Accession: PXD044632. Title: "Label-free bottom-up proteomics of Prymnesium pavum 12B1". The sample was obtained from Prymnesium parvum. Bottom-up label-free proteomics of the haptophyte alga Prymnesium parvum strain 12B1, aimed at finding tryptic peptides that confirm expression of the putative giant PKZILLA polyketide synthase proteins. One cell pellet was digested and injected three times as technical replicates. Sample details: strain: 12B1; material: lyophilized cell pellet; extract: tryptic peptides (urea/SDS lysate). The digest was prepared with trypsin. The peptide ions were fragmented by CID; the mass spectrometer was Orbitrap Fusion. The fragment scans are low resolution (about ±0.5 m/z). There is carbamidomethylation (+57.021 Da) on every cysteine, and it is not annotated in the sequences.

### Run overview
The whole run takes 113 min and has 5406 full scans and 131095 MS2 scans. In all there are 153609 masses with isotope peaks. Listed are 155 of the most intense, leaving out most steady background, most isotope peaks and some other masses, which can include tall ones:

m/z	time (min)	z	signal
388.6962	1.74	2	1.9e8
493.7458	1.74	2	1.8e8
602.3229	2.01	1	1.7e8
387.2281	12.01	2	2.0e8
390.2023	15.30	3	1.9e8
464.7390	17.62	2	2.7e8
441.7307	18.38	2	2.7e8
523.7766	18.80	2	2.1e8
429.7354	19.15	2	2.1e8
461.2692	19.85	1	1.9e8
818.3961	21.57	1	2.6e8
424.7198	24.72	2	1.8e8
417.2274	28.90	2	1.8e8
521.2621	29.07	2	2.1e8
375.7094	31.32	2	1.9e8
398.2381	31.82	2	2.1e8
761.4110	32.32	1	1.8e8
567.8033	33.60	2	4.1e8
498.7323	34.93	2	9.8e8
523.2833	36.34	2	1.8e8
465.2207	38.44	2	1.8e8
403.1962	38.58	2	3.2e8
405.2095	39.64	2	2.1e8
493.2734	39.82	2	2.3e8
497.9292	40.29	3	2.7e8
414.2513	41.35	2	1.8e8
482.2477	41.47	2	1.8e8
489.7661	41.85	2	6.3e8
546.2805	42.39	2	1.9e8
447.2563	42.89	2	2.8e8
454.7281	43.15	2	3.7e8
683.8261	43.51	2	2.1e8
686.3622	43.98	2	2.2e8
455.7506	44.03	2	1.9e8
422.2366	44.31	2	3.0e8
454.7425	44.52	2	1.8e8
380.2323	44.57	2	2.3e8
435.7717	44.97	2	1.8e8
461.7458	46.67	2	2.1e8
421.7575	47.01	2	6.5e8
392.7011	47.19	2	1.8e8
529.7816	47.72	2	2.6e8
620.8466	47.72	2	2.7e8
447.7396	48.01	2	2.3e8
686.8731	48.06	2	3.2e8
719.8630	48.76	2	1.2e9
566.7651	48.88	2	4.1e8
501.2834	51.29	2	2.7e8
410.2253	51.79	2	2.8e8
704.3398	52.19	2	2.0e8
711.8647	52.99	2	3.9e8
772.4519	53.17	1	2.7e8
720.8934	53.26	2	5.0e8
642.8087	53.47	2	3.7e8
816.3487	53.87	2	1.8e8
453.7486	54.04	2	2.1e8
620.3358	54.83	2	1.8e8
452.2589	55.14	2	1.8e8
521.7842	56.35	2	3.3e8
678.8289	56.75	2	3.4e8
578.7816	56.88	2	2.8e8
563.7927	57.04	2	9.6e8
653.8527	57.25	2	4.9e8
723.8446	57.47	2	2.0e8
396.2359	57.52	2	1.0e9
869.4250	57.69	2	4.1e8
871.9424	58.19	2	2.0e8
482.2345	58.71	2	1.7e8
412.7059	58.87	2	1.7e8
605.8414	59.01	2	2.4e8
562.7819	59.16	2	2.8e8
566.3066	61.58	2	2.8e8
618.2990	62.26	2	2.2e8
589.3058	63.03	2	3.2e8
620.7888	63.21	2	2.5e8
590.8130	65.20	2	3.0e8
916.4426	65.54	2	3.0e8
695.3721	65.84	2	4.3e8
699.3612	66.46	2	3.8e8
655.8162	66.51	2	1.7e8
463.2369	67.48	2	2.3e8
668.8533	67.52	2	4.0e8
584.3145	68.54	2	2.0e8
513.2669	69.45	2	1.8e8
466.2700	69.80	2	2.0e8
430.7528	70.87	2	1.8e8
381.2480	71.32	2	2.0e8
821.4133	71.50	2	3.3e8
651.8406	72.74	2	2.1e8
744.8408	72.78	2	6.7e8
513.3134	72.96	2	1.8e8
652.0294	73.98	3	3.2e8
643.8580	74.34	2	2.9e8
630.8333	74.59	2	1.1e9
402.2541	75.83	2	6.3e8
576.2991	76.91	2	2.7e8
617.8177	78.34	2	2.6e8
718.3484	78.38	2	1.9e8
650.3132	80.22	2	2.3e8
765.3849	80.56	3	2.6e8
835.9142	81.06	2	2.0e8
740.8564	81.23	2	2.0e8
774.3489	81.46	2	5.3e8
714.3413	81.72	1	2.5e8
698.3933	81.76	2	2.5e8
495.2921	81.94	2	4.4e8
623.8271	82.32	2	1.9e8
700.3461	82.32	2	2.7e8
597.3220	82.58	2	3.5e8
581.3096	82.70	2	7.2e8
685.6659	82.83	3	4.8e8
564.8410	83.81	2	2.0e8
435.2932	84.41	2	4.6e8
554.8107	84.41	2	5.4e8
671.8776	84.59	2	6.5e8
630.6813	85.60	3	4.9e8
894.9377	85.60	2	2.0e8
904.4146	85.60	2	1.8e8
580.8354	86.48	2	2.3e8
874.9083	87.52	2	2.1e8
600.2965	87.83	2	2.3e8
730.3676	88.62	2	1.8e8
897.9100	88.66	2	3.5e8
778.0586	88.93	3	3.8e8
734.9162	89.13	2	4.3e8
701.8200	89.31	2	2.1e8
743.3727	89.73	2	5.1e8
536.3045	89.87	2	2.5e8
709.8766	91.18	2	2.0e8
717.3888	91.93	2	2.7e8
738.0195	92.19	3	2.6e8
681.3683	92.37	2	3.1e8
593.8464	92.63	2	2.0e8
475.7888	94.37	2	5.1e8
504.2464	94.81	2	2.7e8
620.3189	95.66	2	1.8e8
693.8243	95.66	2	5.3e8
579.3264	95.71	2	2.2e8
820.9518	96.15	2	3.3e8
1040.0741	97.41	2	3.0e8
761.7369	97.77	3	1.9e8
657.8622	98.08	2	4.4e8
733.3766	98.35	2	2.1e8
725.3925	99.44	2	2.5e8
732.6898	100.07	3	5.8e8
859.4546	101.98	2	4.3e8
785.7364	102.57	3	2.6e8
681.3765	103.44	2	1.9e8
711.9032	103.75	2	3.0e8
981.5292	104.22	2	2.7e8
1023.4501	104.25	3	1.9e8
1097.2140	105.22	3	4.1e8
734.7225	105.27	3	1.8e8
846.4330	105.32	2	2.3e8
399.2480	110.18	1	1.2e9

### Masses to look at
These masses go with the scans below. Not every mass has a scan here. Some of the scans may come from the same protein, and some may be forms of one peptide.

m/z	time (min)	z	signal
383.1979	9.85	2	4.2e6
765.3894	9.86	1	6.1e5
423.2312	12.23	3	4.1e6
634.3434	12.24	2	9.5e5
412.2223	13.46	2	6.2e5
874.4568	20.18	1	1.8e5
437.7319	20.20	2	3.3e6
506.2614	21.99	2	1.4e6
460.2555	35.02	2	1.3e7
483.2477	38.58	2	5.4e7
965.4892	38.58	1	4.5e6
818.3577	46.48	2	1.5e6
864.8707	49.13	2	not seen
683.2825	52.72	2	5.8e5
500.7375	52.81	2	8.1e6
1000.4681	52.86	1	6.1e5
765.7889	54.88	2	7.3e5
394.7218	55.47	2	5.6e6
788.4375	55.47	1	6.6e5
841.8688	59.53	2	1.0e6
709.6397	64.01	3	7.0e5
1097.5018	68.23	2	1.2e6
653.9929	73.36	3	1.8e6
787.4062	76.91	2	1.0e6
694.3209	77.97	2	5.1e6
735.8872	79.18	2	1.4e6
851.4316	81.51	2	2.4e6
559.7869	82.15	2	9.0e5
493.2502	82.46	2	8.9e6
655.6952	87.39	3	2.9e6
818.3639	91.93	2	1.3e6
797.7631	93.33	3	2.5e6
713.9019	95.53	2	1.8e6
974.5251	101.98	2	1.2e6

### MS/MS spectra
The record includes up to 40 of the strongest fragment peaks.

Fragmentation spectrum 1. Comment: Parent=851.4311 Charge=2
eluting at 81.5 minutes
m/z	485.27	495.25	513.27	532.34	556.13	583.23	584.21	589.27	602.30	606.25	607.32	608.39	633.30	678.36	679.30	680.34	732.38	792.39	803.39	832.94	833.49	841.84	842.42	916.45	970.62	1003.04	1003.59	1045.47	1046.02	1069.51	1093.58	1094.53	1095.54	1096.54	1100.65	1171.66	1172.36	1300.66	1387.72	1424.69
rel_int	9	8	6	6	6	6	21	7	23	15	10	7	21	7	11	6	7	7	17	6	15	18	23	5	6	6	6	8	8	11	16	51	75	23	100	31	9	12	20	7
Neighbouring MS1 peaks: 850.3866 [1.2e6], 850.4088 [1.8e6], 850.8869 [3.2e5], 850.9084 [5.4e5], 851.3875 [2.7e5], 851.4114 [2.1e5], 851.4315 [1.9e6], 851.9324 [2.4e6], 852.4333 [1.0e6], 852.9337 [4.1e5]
First choice: SGAVSEAPSLAVTLDER [confident]
Protein: Serine--tRNA ligase (AB1Y20_013213, A0AB34IL21)
Labelled peaks:
1100.65  y10
1171.66  y11
842.42  parent-H2O^2
602.30  b7
584.21  b7-H2O
633.30  y5
1387.72  y13
803.39  y7
1300.66  y12
1069.51  b12
732.38  y6
532.34  y4
970.62  b11
1003.59  y9
513.27  b6-H2O
916.45  y8

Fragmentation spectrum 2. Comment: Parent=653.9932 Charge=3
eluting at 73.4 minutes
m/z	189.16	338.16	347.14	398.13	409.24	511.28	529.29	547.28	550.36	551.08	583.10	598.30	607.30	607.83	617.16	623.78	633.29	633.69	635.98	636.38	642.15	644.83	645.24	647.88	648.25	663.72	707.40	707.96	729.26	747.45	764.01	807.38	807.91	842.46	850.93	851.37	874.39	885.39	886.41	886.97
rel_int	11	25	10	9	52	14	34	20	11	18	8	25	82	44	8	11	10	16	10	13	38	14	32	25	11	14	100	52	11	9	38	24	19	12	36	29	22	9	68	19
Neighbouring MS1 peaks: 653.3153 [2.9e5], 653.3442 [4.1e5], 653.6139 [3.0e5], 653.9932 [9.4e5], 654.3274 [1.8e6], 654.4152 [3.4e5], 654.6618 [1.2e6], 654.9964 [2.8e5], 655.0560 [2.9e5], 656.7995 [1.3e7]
First choice: TSASSLSIPFTTHSAEAPR [fairly confident]
Protein: V-type proton ATPase subunit S1/VOA1 transmembrane domain-containing protein (AB1Y20_020438, A0AB34JTP4)
Labelled peaks:
707.40  y13^2
607.30  y11^2
886.41  y17^2
764.01  y14^2
850.93  y16^2
529.29  b6-H2O
807.38  y15^2
547.28  b6
663.72  y12^2
648.25  parent-H2O^3
189.16  b2
347.14  b4
747.45  b8

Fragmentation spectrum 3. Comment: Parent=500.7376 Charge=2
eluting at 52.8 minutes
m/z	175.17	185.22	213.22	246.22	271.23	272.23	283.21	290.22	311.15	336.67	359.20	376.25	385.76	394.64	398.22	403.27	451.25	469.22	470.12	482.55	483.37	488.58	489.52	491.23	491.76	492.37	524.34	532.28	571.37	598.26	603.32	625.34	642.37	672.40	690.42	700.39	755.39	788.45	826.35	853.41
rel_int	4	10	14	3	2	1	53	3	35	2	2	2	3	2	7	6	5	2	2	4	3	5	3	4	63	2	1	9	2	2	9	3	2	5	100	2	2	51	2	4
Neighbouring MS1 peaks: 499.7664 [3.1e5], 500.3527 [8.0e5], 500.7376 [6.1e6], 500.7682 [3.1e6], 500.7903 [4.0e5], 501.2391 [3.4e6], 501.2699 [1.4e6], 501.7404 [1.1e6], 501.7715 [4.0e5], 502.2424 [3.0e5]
First choice: FYSAELDR [confident]
Protein: Large ribosomal subunit protein bL28c (AB1Y20_014095, A0AB34IGC7)
Labelled peaks:
690.42  y6
491.76  parent-H2O^2
283.21  a2
311.15  b2
532.28  y4
603.32  y5
398.22  b3
403.27  y3
451.25  b4-H2O
672.40  y6-H2O
853.41  y7
175.17  y1
290.22  y2
598.26  b5
469.22  b4
826.35  b7

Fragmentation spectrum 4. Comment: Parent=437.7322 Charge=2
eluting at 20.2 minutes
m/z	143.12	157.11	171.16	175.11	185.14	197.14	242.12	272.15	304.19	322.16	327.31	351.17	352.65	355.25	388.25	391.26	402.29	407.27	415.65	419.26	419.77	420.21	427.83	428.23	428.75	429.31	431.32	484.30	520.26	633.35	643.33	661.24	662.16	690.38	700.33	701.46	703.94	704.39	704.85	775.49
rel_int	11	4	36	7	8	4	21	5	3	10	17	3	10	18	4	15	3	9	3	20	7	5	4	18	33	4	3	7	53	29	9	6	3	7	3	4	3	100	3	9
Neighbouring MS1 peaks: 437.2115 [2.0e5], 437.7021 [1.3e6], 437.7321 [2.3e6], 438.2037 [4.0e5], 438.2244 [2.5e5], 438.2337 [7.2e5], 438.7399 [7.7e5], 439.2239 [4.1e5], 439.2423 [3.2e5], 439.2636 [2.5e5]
First choice: VAAIESER [confident]
Protein: Serine--tRNA ligase (AB1Y20_013213, A0AB34IL21)
Labelled peaks:
704.39  y6
520.26  y4
171.16  b2
428.75  parent-H2O^2
633.35  y5
242.12  b3
355.25  b4
327.31  a4
391.26  y3
143.12  a2
352.65  y6^2
775.49  y7
175.11  y1
484.30  b5
157.11  y1-H2O
388.25  y7^2
700.33  b7
304.19  y2

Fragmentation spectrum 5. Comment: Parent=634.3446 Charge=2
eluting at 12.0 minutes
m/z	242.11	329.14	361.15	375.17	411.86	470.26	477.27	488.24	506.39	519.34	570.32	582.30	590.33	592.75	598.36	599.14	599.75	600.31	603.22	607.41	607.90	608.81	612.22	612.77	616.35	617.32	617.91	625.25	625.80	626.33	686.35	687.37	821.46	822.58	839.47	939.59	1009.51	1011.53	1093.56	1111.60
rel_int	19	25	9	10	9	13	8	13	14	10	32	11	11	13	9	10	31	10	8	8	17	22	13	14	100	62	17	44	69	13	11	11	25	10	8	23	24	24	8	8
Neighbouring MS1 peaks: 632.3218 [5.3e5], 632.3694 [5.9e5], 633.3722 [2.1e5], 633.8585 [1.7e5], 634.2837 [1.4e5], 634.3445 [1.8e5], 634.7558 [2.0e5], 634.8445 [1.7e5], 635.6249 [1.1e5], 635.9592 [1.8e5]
First choice: IQSTPQQRPGR [fairly confident]
Protein: LOV domain-containing protein (AB1Y20_009768, A0AB34K2J2)
Labelled peaks:
625.80  parent-H2O^2
329.14  y3 or b3
1009.51  y9-NH3
939.59  y8 or b8
242.11  b2
470.26  y8^2 or b8^2
1093.56  b10

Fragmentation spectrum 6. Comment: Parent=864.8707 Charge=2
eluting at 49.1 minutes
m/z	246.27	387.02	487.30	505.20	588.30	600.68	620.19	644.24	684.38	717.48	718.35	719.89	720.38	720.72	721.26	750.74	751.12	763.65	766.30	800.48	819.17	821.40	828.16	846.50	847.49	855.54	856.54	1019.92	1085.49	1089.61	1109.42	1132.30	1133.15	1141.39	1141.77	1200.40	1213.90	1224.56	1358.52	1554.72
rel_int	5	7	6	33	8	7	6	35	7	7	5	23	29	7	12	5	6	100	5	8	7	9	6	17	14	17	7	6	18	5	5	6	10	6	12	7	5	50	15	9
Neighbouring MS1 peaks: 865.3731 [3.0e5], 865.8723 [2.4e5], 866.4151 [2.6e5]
First choice: RVDASDACYADQAMR [fairly confident]
Protein: LOV domain-containing protein (AB1Y20_009768, A0AB34K2J2)
Labelled peaks:
1224.56  b11
644.24  b6
505.20  y4
1085.49  y9
1358.52  y12
1554.72  b14
600.68  y10^2
1200.40  y10
487.30  y4-H2O
620.19  y5
1109.42  b10

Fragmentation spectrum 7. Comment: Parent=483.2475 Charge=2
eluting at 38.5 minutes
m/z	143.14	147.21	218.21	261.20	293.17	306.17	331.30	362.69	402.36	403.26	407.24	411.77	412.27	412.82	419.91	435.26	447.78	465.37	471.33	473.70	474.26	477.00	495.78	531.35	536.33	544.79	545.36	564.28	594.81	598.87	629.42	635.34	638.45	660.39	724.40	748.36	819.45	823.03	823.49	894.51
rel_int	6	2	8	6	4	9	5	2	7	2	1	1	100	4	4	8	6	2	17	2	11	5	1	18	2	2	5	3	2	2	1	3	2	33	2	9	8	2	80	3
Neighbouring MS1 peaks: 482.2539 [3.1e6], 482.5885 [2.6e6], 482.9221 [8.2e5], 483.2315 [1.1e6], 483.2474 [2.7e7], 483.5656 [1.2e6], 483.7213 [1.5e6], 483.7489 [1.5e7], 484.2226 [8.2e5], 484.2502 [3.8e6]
First choice: AAYEEALAK [confident]
Protein: Uncharacterized protein (AB1Y20_008391, A0AB34IRA7)
Labelled peaks:
412.27  y7^2
823.49  y7
660.39  y6
531.35  y5
474.26  parent-H2O^2
748.36  b7
306.17  b3
218.21  y2
819.45  b8
435.26  b4
402.36  y4
143.14  b2
447.78  y8^2
331.30  y3
564.28  b5
635.34  b6
894.51  y8
147.21  y1
403.26  y4 M+1

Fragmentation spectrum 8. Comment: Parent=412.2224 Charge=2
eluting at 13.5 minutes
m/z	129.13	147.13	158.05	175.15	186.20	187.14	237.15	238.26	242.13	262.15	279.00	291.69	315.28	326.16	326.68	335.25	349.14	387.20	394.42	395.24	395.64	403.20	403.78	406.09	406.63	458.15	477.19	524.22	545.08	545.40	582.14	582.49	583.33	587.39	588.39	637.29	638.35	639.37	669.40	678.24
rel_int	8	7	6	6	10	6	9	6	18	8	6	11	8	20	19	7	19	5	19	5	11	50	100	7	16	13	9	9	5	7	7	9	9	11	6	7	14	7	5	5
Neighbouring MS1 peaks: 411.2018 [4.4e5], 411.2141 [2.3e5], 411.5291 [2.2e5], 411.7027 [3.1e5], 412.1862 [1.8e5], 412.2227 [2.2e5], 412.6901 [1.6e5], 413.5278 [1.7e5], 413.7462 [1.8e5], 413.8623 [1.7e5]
First choice: QGYATRK [fairly confident]
Protein: Mediator of RNA polymerase II transcription subunit 4 (AB1Y20_021865, A0AB34JKL8)
Labelled peaks:
403.20  parent-H2O^2
349.14  b3
638.35  y5
186.20  b2
129.13  y1-H2O
639.37  y5 M+1
147.13  y1
158.05  a2
387.20  y3-NH3

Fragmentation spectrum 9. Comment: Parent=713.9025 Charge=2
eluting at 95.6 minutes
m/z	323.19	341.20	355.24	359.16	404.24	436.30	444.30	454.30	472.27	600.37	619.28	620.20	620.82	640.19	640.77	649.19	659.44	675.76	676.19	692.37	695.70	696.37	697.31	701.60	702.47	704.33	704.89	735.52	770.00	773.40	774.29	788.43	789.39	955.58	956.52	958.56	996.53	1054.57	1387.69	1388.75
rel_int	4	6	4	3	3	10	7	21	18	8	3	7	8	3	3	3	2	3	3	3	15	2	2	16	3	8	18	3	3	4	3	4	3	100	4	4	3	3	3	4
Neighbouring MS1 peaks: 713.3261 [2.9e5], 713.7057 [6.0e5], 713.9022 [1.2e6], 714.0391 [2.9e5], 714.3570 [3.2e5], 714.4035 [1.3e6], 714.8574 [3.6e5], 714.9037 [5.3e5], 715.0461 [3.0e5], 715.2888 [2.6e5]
First choice: LSATVPAQLAAWAK [fairly confident]
Protein: LOV domain-containing protein (AB1Y20_009768, A0AB34K2J2)
Labelled peaks:
955.58  y9
454.30  b5-H2O
472.27  b5
704.89  parent-H2O^2
444.30  a5
956.52  y9 M+1
355.24  b4-H2O
1054.57  y10
640.19  b7
404.24  y3
659.44  y6

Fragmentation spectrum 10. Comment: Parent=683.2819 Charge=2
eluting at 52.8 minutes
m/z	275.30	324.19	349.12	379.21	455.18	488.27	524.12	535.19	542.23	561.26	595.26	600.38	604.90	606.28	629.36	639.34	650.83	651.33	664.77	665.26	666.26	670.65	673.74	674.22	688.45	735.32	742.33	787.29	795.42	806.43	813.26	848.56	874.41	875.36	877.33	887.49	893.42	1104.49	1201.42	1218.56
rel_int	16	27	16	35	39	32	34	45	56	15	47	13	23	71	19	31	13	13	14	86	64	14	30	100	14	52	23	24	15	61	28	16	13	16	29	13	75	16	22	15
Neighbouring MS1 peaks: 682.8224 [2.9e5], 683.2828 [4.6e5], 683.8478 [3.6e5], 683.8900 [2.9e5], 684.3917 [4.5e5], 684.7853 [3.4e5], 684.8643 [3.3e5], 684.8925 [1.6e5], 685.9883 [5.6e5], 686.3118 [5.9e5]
First choice: EPDMSAEAGEAMK [confident]
Protein: LOV domain-containing protein (AB1Y20_009768, A0AB34K2J2)
Labelled peaks:
674.22  parent-H2O^2
893.42  y9
606.28  y6
806.43  y8
542.23  b5-H2O
735.32  y7
535.19  y5
455.18  b4-H2O
813.26  b8-H2O
324.19  b3-H2O
742.33  b7-H2O
1201.42  b12-H2O
349.12  y3
875.36  y9-H2O
561.26  y11-H2O^2
1218.56  y12-H2O

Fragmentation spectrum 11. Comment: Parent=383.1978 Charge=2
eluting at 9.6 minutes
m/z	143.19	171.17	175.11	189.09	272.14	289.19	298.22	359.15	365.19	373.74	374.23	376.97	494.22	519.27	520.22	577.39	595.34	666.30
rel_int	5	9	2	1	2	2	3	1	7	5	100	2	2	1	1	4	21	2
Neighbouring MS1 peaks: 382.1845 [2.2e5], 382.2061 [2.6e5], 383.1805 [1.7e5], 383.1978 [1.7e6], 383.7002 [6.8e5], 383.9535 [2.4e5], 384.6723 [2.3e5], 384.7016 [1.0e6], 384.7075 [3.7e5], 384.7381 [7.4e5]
First choice: VATSTMR [confident]
Protein: Large ribosomal subunit protein bL28c (AB1Y20_014095, A0AB34IGC7)
Labelled peaks:
374.23  parent-H2O^2
595.34  y5
171.17  b2
143.19  a2
577.39  y5-H2O
298.22  y5^2
494.22  y4
666.30  y6
272.14  b3
175.11  y1
359.15  b4

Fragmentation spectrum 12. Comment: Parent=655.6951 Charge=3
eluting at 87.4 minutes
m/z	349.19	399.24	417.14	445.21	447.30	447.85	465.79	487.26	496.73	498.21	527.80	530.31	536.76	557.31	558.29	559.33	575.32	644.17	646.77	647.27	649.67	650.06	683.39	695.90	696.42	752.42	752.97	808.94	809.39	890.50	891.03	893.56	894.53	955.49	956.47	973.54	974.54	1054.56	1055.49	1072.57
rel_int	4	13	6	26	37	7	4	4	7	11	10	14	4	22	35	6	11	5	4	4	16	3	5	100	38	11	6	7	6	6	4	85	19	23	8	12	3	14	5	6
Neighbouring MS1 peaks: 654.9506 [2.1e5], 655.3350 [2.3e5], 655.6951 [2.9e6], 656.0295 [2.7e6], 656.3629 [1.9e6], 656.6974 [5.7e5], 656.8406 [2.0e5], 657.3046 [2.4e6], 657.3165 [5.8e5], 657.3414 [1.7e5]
First choice: QGYLIPTAEVPITNLHAK [fairly confident]
Protein: Serine--tRNA ligase (AB1Y20_013213, A0AB34IL21)
Labelled peaks:
695.90  y13^2
893.56  y8
447.30  y8^2
558.29  b5-NH3
445.21  b4-NH3
955.49  b9-H2O
557.31  b5-H2O
894.53  y8 M+1
649.67  parent-H2O^3
1054.56  b10-H2O
973.54  b9
752.42  y14^2
575.32  b5
527.80  b10-H2O^2
496.73  y9^2
808.94  y15^2
1072.57  b10
559.33  b5-NH3 M+1
890.50  y16^2
683.39  y6
1055.49  b10-H2O M+1
349.19  b3
487.26  b9^2
536.76  b10^2
647.27  y12^2
974.54  b9 M+1

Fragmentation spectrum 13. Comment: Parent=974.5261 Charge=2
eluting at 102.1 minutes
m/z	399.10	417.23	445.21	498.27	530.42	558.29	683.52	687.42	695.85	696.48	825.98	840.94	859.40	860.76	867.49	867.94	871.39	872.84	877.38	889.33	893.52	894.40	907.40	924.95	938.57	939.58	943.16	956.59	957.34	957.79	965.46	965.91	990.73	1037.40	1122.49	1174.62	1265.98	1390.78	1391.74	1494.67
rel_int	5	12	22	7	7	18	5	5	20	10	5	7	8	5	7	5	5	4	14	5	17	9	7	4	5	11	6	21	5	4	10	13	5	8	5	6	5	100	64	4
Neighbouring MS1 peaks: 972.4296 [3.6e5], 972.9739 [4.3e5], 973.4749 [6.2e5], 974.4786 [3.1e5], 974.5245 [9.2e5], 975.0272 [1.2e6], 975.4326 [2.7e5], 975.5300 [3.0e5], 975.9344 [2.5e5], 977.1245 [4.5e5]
Compared with scan 12, this peptide measures about 17.03 Da lighter. The peaks in common include that scan's y6, y8 and y13^2. Shifted by that mass: that scan's b5 to 558.29, b9 to 956.59.
First choice: (-17.03)-QGYLIPTAEVPITNLHAK [fairly confident]
Protein: Serine--tRNA ligase (AB1Y20_013213, A0AB34IL21)
Labelled peaks:
1390.78  y13
1391.74  y13 M+1
445.21  b4
956.59  b9
695.85  y13^2
558.29  b5
893.52  y8
417.23  a4
939.58  b9-NH3
965.46  parent-H2O^2
894.40  y8 M+1
1037.40  b10-H2O
530.42  a5
1174.62  y11-H2O
683.52  y6
938.57  b9-H2O

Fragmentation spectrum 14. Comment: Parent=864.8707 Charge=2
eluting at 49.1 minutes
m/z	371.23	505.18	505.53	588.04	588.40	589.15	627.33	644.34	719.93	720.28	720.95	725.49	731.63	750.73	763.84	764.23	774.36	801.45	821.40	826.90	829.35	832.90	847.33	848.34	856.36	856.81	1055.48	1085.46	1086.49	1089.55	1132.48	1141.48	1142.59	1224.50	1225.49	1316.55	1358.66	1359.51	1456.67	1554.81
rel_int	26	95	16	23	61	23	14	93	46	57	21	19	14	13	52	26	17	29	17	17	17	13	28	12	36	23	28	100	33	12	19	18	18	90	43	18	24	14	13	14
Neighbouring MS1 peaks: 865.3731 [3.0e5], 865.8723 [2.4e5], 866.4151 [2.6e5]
Same precursor as scan 6 and at about the same time. Shared peaks include that scan's b6, b11, y4, y9 and y12.
First choice: RVDASDACYADQAMR [fairly confident]
Protein: LOV domain-containing protein (AB1Y20_009768, A0AB34K2J2)
Labelled peaks:
1085.46  y9
505.18  y4
644.34  b6
1224.50  b11
1225.49  b11 M+1
856.36  parent-H2O^2
1086.49  y9 M+1
371.23  b3
1358.66  y12
627.33  b6-NH3
1359.51  y12 M+1

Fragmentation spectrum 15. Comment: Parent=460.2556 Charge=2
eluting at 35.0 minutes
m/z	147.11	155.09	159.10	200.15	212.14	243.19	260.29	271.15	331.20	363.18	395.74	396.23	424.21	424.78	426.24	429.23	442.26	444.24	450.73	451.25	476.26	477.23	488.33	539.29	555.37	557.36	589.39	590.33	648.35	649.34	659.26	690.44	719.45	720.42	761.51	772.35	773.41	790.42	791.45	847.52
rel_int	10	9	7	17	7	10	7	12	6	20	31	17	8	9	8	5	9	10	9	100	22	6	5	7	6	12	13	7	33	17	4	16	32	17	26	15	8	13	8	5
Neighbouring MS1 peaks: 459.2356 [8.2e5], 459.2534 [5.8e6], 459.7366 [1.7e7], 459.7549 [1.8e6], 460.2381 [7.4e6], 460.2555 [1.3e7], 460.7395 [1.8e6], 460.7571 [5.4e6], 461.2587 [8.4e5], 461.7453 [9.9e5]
First choice: GTATILSEK [confident]
Protein: Proteasome subunit beta (AB1Y20_016108, A0AB34K2H2)
Labelled peaks:
451.25  parent-H2O^2
761.51  y7
476.26  y4
363.18  y3
690.44  y6
589.39  y5
557.36  b6
147.11  y1
444.24  b5
773.41  b8
426.24  b5-H2O
159.10  b2
212.14  b3-H2O
539.29  b6-H2O
331.20  b4
477.23  y4 M+1

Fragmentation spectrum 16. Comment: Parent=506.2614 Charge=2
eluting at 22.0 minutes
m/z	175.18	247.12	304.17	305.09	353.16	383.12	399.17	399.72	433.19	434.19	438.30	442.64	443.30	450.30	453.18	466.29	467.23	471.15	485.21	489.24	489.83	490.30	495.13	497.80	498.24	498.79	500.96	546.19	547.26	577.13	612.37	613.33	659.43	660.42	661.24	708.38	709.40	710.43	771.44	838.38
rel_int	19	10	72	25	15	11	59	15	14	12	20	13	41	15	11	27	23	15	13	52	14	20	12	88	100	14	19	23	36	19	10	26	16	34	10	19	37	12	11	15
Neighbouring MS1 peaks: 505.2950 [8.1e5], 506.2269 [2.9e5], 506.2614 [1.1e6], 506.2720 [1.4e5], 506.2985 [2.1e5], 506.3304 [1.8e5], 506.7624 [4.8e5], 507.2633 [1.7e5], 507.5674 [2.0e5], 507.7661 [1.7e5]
First choice: AGSHLLEER [confident]
Protein: LOV domain-containing protein (AB1Y20_009768, A0AB34K2J2)
Labelled peaks:
498.24  parent-NH3^2
304.17  y2
399.17  y6^2
466.29  b5
546.19  y4
438.30  a5
175.18  y1
708.38  b7
659.43  y5
353.16  b4
433.19  y3

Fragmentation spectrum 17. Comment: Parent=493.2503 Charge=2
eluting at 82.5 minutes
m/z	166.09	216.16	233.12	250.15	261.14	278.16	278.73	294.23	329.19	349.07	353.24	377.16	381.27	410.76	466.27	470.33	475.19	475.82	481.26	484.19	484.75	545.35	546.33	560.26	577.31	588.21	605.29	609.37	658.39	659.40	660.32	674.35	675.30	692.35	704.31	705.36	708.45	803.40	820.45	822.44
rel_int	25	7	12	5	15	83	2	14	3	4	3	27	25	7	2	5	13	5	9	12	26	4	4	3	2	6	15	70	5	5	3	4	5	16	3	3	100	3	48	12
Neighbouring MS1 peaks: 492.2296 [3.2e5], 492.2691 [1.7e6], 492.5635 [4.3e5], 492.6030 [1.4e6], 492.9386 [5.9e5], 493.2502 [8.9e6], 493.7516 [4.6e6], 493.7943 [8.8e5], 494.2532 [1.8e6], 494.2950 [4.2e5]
First choice: YNVDLSKF [confident]
Protein: Large ribosomal subunit protein bL28c (AB1Y20_014095, A0AB34IGC7)
Labelled peaks:
708.45  y6
278.16  b2
609.37  y5
820.45  b7
377.16  b3
166.09  y1
381.27  y3
692.35  b6
261.14  b2-NH3
605.29  b5
294.23  y2
475.19  b4-NH3
822.44  y7
484.19  parent-H2O^2
588.21  b5-NH3
675.30  b6-NH3
250.15  a2
674.35  b6-H2O
803.40  b7-NH3
577.31  a5

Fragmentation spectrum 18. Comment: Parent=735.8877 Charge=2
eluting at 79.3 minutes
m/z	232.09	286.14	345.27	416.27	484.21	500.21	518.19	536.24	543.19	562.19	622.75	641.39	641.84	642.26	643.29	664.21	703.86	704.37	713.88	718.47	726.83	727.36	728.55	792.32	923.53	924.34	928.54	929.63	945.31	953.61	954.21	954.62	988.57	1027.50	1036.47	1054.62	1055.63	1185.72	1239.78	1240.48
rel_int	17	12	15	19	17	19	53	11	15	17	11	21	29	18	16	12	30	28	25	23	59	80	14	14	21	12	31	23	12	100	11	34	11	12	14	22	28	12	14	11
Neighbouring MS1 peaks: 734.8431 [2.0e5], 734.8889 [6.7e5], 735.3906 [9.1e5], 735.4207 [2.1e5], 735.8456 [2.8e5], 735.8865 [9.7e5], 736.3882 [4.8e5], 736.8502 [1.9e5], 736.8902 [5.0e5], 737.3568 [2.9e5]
First choice: ADVMTPQGAAIAIGR [confident]
Protein: Uncharacterized protein (AB1Y20_017069, A0AB34IB48)
Labelled peaks:
953.61  y10
727.36  parent-H2O^2
518.19  b5
1055.63  b11
1054.62  y11
500.21  b5-H2O
416.27  y4
232.09  y2
345.27  y3
1239.78  b13
1185.72  y12
286.14  b3
1027.50  a11

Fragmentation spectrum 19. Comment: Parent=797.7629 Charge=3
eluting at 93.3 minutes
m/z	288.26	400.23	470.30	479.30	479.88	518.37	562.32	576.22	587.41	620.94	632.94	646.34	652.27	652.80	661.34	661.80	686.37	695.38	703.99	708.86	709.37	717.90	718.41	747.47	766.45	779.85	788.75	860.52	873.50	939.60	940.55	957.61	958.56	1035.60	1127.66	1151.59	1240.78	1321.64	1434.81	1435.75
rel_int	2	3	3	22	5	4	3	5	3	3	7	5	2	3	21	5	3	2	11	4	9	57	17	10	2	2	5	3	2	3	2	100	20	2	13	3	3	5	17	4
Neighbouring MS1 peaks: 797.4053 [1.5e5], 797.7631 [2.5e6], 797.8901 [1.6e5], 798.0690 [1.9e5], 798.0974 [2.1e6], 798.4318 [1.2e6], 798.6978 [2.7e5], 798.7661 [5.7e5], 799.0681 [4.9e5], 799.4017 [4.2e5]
First choice: DVANPSPDKNIIGIPLTQTELR [fairly confident]
Protein: LOV domain-containing protein (AB1Y20_009768, A0AB34K2J2)
Labelled peaks:
957.61  y8
717.90  b14^2
479.30  b5-H2O or y8^2
661.34  b13^2
958.56  y8 M+1
1434.81  b14
1127.66  y10
747.47  y6
709.37  b14-NH3^2 or b14-H2O^2
632.94  b12^2
646.34  y5
576.22  b11^2
1321.64  b13
1435.75  b14 M+1
518.37  y4
1151.59  b11
620.94  y11^2
860.52  y7
400.23  b4
1240.78  y11
766.45  b15^2
288.26  y2

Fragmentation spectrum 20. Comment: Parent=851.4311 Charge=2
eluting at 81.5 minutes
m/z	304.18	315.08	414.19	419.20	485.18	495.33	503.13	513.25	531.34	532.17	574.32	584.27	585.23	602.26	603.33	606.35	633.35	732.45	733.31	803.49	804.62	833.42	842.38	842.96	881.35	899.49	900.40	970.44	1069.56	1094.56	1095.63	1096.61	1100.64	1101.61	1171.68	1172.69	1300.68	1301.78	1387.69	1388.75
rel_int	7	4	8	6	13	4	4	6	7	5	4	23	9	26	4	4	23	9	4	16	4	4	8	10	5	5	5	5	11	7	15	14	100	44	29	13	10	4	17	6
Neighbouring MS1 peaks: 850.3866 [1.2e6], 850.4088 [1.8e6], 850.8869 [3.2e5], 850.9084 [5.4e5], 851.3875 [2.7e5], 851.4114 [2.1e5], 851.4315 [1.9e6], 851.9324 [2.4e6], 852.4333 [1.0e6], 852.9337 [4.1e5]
Same precursor as scan 1 and at about the same time. Recurring here: that scan's b12, y5, y6, y7, y10, y11, y12 and y13.
First choice: SGAVSEAPSLAVTLDER [confident]
Protein: Serine--tRNA ligase (AB1Y20_013213, A0AB34IL21)
Labelled peaks:
1100.64  y10
1101.61  y10 M+1
1171.68  y11
602.26  b7
584.27  b7-H2O
633.35  y5
1387.69  y13
803.49  y7
1172.69  y11 M+1
1069.56  b12
1300.68  y12
732.45  y6
585.23  b7-H2O M+1
842.38  parent-H2O^2
531.34  b6
304.18  y2
1388.75  y13 M+1
513.25  b6-H2O
419.20  y3
970.44  b11
881.35  b10-H2O
603.33  b7 M+1
503.13  a6
574.32  a7
804.62  y7 M+1
1301.78  y12 M+1
315.08  b4
733.31  y6 M+1

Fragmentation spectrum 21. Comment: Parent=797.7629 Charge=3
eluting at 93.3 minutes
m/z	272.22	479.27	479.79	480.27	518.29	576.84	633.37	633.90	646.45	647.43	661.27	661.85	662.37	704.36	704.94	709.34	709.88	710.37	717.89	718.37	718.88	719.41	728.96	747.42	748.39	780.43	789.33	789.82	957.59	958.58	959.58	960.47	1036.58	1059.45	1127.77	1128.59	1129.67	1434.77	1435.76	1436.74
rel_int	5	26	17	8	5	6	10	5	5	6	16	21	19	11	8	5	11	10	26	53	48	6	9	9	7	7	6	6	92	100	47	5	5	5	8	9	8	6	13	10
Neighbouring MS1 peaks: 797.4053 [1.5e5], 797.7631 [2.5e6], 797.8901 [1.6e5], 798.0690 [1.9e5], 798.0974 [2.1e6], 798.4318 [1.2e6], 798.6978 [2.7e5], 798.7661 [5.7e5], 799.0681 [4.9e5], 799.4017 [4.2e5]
Same precursor as scan 19 and at about the same time. Recurring here: scan 19's b13^2, b14, b14^2, y4, y5, y6, y8 and y10.
First choice: DVANPSPDKNIIGIPLTQTELR [fairly confident]
Protein: LOV domain-containing protein (AB1Y20_009768, A0AB34K2J2)
Labelled peaks:
957.59  y8
718.37  b14^2
479.27  b5-H2O or y8^2
661.27  b13^2
747.42  y6
1127.77  y10
1434.77  b14
518.29  y4
646.45  y5

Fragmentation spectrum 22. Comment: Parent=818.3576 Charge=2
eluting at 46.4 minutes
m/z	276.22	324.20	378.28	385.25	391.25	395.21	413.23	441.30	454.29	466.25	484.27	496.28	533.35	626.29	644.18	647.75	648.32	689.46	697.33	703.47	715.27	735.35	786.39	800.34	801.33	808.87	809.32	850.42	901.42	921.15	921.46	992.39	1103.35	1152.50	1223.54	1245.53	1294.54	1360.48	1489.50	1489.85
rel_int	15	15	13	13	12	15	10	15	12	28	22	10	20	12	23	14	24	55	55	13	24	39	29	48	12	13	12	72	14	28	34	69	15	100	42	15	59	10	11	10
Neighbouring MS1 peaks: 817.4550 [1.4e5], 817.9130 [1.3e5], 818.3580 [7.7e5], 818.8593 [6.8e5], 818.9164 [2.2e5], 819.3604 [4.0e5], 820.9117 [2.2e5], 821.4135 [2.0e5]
First choice: ELVAACAADSDAADEK [confident]
Protein: Serine--tRNA ligase (AB1Y20_013213, A0AB34IL21)
Labelled peaks:
1152.50  y11
850.42  y8
992.39  y10
1294.54  y13
697.33  b7-H2O or y14^2
1223.54  y12
735.35  y7
921.46  y9
786.39  b8
466.25  b5-H2O
715.27  b7
648.32  y6
644.18  b6
484.27  b5
533.35  y5
395.21  b4-H2O
1103.35  b11
1245.53  b13
276.22  y2
324.20  b3-H2O
647.75  y13^2
901.42  b9
385.25  a4
626.29  b6-H2O
809.32  parent-H2O^2
391.25  y3
1489.50  b15
1360.48  b14
413.23  b4

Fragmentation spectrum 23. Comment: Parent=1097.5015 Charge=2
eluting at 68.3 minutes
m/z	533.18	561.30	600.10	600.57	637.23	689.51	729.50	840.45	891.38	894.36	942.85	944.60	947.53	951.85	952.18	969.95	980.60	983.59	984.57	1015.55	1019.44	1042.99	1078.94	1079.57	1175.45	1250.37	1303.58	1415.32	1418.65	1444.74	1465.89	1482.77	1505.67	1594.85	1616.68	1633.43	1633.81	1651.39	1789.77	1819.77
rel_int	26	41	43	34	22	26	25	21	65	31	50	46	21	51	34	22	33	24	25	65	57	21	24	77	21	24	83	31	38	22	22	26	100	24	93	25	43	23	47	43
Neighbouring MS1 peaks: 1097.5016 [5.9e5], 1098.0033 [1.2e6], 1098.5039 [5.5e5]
First choice: YQIGVQSDGACASQEGPALDK [confident]
Protein: LOV domain-containing protein (AB1Y20_009768, A0AB34K2J2)
Labelled peaks:
1505.67  y15
1303.58  y13
891.38  b8
1015.55  y10
1019.44  b10
951.85  y19^2
1789.77  y18
944.60  y9
600.10  y6
1633.81  y16
1819.77  b18
561.30  b5
1418.65  y14
533.18  a5
689.51  b6
729.50  y7
1594.85  b15
1250.37  b12
1465.89  b14
840.45  y8-NH3
1175.45  y11

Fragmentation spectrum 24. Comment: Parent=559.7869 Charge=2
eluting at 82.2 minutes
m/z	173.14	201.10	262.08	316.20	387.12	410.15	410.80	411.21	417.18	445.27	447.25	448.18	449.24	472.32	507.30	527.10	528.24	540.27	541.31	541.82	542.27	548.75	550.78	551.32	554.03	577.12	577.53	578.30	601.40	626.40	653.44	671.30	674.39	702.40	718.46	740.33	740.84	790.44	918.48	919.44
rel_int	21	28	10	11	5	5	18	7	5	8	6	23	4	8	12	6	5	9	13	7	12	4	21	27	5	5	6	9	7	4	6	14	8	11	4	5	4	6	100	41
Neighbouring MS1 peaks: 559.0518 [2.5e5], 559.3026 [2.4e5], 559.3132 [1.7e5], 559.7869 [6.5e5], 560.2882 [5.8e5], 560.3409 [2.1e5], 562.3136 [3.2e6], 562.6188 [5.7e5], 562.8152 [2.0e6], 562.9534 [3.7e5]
First choice: TVDELIWDK [confident]
Protein: LOV domain-containing protein (AB1Y20_009768, A0AB34K2J2)
Labelled peaks:
918.48  y7
919.44  y7 M+1
201.10  b2
448.18  y3
550.78  parent-H2O^2
173.14  a2
671.30  b6
316.20  b3
262.08  y2
540.27  b5-H2O
445.27  b4
674.39  y5
653.44  b6-H2O
417.18  a4
449.24  y3 M+1

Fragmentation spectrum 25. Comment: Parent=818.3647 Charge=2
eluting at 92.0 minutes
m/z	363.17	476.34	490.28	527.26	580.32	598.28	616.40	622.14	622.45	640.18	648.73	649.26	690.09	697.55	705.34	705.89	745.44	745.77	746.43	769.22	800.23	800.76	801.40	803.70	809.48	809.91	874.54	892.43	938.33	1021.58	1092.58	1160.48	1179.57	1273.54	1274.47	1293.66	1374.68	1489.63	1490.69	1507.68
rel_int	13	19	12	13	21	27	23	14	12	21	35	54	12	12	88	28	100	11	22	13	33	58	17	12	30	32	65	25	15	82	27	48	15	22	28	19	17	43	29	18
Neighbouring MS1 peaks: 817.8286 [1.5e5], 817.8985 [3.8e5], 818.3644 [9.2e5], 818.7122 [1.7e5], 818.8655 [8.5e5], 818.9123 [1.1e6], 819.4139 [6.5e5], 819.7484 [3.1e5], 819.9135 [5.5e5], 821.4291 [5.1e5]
First choice: EENNEEKSAELESK [doubtful]
Protein: LOV domain-containing protein (AB1Y20_009768, A0AB34K2J2), if the peptide is right
Labelled peaks:
745.44  b6 or b13^2
1160.48  b10
1489.63  b13
809.48  parent-H2O^2
1490.69  b13 M+1
598.28  b5-H2O
616.40  b5
1273.54  b11
476.34  y4
1374.68  a12
363.17  y3

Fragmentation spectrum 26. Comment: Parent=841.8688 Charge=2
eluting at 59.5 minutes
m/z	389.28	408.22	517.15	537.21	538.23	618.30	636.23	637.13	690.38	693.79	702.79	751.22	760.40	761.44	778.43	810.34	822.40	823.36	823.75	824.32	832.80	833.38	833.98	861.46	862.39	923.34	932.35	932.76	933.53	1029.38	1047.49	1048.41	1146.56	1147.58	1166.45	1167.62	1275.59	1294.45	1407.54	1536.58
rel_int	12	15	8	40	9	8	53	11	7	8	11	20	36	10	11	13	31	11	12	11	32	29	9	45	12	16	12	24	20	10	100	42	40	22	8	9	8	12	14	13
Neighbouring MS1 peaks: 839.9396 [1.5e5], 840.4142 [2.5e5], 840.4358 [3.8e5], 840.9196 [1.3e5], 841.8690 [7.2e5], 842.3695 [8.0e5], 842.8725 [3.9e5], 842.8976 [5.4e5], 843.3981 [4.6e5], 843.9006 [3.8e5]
First choice: DYEEVDATNEQLEK [confident]
Protein: Trafficking protein particle complex subunit (AB1Y20_013982, A0AB34IFQ5)
Labelled peaks:
1047.49  y9
636.23  b5
861.46  y7
1048.41  y9 M+1
1146.56  y10
537.21  b4
760.40  y6
832.80  parent-H2O^2
822.40  b7
1147.58  y10 M+1
751.22  b6
923.34  b8
408.22  b3
1407.54  b12
1536.58  b13
389.28  y3
932.35  y8
862.39  y7 M+1
1294.45  b11
702.79  y12^2
823.36  b7 M+1
637.13  b5 M+1
761.44  y6 M+1
538.23  b4 M+1
1166.45  b10
1275.59  y11
517.15  y4
693.79  y12-H2O^2
618.30  b5-H2O

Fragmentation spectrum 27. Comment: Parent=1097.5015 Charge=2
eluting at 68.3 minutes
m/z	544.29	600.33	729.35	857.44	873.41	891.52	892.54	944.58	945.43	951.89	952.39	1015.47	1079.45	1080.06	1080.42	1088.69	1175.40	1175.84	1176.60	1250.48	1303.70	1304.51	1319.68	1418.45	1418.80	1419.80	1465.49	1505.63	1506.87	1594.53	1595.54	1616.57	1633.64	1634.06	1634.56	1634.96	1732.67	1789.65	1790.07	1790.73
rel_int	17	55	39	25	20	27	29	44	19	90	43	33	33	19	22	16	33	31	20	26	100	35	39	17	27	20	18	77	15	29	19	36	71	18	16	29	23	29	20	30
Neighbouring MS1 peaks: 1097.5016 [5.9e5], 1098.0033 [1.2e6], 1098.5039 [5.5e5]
The same precursor as scan 23 and at about the same time. The peaks in common include that scan's y10, y11, y13, y14, y15, y16, y18 and y19^2.
First choice: YQIGVQSDGACASQEGPALDK [confident]
Protein: LOV domain-containing protein (AB1Y20_009768, A0AB34K2J2)
Labelled peaks:
1303.70  y13
951.89  y19^2
1505.63  y15
1633.64  y16
600.33  y6
944.58  y9
729.35  y7
1304.51  y13 M+1
1015.47  y10
1175.40  y11
1789.65  y18
1594.53  b15
1418.80  y14
891.52  b8
1250.48  b12
857.44  y8
1732.67  y17
1419.80  y14 M+1
873.41  b8-H2O
945.43  y9 M+1
1595.54  b15 M+1
1465.49  b14
544.29  b5-NH3
1088.69  parent-H2O^2

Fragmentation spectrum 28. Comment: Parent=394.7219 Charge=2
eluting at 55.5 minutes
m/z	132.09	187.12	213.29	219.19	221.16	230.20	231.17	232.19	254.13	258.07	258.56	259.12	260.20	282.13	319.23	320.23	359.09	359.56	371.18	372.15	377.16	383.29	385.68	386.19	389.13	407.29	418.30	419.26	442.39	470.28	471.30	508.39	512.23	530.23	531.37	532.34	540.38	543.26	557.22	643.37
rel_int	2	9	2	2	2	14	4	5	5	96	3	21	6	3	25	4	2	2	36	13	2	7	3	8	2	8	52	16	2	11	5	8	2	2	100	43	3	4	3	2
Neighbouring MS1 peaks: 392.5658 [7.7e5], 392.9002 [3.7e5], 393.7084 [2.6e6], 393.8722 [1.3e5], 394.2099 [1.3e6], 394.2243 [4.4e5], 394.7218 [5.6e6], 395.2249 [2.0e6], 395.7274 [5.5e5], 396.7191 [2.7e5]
First choice: AWLVSGR [fairly confident]
Protein: Uncharacterized protein (AB1Y20_008391, A0AB34IRA7)
Labelled peaks:
531.37  y5
258.07  b2
418.30  y4
532.34  y5 M+1
371.18  b3
319.23  y3
419.26  y4 M+1
230.20  a2
372.15  b3 M+1
470.28  b4
471.30  b4 M+1
232.19  y2
557.22  b5

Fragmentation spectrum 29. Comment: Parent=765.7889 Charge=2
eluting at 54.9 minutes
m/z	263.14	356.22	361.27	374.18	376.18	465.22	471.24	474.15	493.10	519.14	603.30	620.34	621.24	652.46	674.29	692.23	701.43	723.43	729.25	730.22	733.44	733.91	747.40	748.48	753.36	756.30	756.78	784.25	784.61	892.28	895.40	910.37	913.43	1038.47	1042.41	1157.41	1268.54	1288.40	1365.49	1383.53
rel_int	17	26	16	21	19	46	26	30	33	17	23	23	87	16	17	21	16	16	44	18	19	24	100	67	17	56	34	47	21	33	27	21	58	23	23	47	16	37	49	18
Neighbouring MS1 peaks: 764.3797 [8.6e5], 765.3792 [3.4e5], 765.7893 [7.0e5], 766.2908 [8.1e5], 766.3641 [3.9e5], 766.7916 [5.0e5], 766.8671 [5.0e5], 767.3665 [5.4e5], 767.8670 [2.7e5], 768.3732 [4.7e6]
First choice: ELMDEEYKDDDE [confident]
Protein: Trafficking protein particle complex subunit (AB1Y20_013982, A0AB34IFQ5)
Labelled peaks:
747.40  b6
621.24  y5
913.43  y7
756.30  parent-H2O^2
1365.49  b11-H2O
784.25  y6
1157.41  y9
729.25  b6-H2O
1288.40  y10
493.10  y4
892.28  b7-H2O
895.40  y7-H2O
356.22  b3-H2O
471.24  b4-H2O
603.30  y5-H2O
1042.41  y8
1038.47  b8
374.18  b3
692.23  b11^2 or y11-H2O^2
910.37  b7
730.22  b6-H2O M+1
1383.53  b11
263.14  y2
701.43  y11^2
1268.54  b10

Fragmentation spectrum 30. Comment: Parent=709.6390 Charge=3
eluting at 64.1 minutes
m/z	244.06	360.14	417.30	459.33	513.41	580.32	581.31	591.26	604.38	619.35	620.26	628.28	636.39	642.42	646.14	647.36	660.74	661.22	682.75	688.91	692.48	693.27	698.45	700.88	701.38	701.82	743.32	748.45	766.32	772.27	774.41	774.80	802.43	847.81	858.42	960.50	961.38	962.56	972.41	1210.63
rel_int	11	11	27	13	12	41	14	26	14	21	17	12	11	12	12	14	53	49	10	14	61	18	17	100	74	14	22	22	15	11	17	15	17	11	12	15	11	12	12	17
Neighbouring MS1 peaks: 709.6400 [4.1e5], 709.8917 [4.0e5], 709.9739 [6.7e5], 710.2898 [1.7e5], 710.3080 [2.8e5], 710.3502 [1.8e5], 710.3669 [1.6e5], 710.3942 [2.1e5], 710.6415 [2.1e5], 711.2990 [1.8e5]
First choice: NNEYHIPADTNDYYGANR [fairly confident]
Protein: LOV domain-containing protein (AB1Y20_009768, A0AB34K2J2)
Labelled peaks:
692.48  b12^2
580.32  y5
417.30  y4
743.32  y6
774.41  b13^2
581.31  y5 M+1
858.42  y7
972.41  y8
360.14  y3

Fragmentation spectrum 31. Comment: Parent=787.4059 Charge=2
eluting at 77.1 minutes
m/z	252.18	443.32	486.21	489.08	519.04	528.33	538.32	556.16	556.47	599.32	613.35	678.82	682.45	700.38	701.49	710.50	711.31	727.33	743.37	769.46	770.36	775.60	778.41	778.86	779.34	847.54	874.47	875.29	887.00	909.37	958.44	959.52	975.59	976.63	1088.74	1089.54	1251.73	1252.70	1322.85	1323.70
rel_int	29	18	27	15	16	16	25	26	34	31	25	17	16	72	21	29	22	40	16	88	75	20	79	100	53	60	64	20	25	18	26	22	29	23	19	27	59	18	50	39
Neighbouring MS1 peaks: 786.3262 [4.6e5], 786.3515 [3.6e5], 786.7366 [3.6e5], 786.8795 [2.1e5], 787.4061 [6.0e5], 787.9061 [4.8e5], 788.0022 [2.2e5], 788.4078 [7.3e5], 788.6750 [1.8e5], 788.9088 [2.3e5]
First choice: HNAYLQFPNLQTK [confident]
Protein: Large ribosomal subunit protein bL28c (AB1Y20_014095, A0AB34IGC7)
Labelled peaks:
778.86  parent-H2O^2
700.38  y6
874.47  b7
847.54  y7
1251.73  y10
1322.85  y11
727.33  b6
1323.70  y11 M+1
599.32  b5
975.59  y8
252.18  b2
486.21  b4
976.63  y8 M+1
701.49  y6 M+1
875.29  b7 M+1
1088.74  y9
1252.70  y10 M+1
682.45  y6-H2O

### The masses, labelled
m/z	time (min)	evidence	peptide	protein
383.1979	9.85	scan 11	VATSTMR	Large ribosomal subunit protein bL28c (A0AB34IGC7)
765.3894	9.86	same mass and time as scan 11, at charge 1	VATSTMR	Large ribosomal subunit protein bL28c (A0AB34IGC7)
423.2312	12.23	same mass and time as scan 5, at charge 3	IQSTPQQRPGR	LOV domain-containing protein (A0AB34K2J2)
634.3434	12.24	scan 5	IQSTPQQRPGR	LOV domain-containing protein (A0AB34K2J2)
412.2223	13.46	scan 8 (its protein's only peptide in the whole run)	QGYATRK	Mediator of RNA polymerase II transcription subunit 4 (A0AB34JKL8) (rests on one peptide)
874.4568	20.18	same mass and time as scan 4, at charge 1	VAAIESER	Serine--tRNA ligase (A0AB34IL21)
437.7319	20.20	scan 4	VAAIESER	Serine--tRNA ligase (A0AB34IL21)
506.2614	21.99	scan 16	AGSHLLEER	LOV domain-containing protein (A0AB34K2J2)
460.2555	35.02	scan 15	GTATILSEK	Proteasome subunit beta (A0AB34K2H2)
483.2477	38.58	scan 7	AAYEEALAK	Uncharacterized protein (A0AB34IRA7)
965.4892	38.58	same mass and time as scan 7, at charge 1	AAYEEALAK	Uncharacterized protein (A0AB34IRA7)
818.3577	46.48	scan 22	ELVAACAADSDAADEK	Serine--tRNA ligase (A0AB34IL21)
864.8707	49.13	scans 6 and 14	RVDASDACYADQAMR	LOV domain-containing protein (A0AB34K2J2)
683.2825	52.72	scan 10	EPDMSAEAGEAMK	LOV domain-containing protein (A0AB34K2J2)
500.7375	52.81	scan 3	FYSAELDR	Large ribosomal subunit protein bL28c (A0AB34IGC7)
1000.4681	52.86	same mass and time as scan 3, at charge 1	FYSAELDR	Large ribosomal subunit protein bL28c (A0AB34IGC7)
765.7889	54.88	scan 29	ELMDEEYKDDDE	Trafficking protein particle complex subunit (A0AB34IFQ5)
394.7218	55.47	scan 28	AWLVSGR	Uncharacterized protein (A0AB34IRA7)
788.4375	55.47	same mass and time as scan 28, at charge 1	AWLVSGR	Uncharacterized protein (A0AB34IRA7)
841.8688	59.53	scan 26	DYEEVDATNEQLEK	Trafficking protein particle complex subunit (A0AB34IFQ5)
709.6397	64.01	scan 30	NNEYHIPADTNDYYGANR	LOV domain-containing protein (A0AB34K2J2)
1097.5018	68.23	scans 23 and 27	YQIGVQSDGACASQEGPALDK	LOV domain-containing protein (A0AB34K2J2)
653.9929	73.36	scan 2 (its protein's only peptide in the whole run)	TSASSLSIPFTTHSAEAPR	V-type proton ATPase subunit S1/VOA1 transmembrane domain-containing protein (A0AB34JTP4) (rests on one peptide)
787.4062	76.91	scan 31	HNAYLQFPNLQTK	Large ribosomal subunit protein bL28c (A0AB34IGC7)
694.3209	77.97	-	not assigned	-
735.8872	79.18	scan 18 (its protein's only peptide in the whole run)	ADVMTPQGAAIAIGR	Uncharacterized protein (A0AB34IB48) (rests on one peptide)
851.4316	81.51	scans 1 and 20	SGAVSEAPSLAVTLDER	Serine--tRNA ligase (A0AB34IL21)
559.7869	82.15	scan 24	TVDELIWDK	LOV domain-containing protein (A0AB34K2J2)
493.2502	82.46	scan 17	YNVDLSKF	Large ribosomal subunit protein bL28c (A0AB34IGC7)
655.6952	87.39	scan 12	QGYLIPTAEVPITNLHAK	Serine--tRNA ligase (A0AB34IL21)
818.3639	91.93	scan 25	EENNEEKSAELESK (only a guess)	LOV domain-containing protein (A0AB34K2J2), if the peptide is right
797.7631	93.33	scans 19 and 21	DVANPSPDKNIIGIPLTQTELR	LOV domain-containing protein (A0AB34K2J2)
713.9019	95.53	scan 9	LSATVPAQLAAWAK	LOV domain-containing protein (A0AB34K2J2)
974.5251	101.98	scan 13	(-17.03)-QGYLIPTAEVPITNLHAK	Serine--tRNA ligase (A0AB34IL21)

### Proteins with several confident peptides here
- Scans 1, 4, 12, 13, 20 and 22: 4 peptides of Serine--tRNA ligase (AB1Y20_013213, A0AB34IL21). These scans cover residues 39-55, 129-152 and 284-301 of its 491 residues.
- Scans 3, 11, 17 and 31: 4 peptides of Large ribosomal subunit protein bL28c (AB1Y20_014095, A0AB34IGC7). These scans cover residues 88-100, 102-109, 115-121 and 135-142 of its 142 residues.
- Scans 5, 6, 9, 10, 14, 16, 19, 21, 23, 24, 27 and 30: 9 peptides of LOV domain-containing protein (AB1Y20_009768, A0AB34K2J2). These scans cover residues 2513-2521, 2620-2656, 2848-2861, 2870-2893, 3198-3218, 3384-3392 and 3584-3601 of its 3658 residues. Scan 25 may belong here too.
- Scans 7 and 28: 2 peptides of Uncharacterized protein (AB1Y20_008391, A0AB34IRA7). These scans cover residues 60-68 and 221-227 of its 231 residues.
- Scans 26 and 29: 2 peptides of Trafficking protein particle complex subunit (AB1Y20_013982, A0AB34IFQ5). These scans cover residues 37-50 and 171-182 of its 182 residues.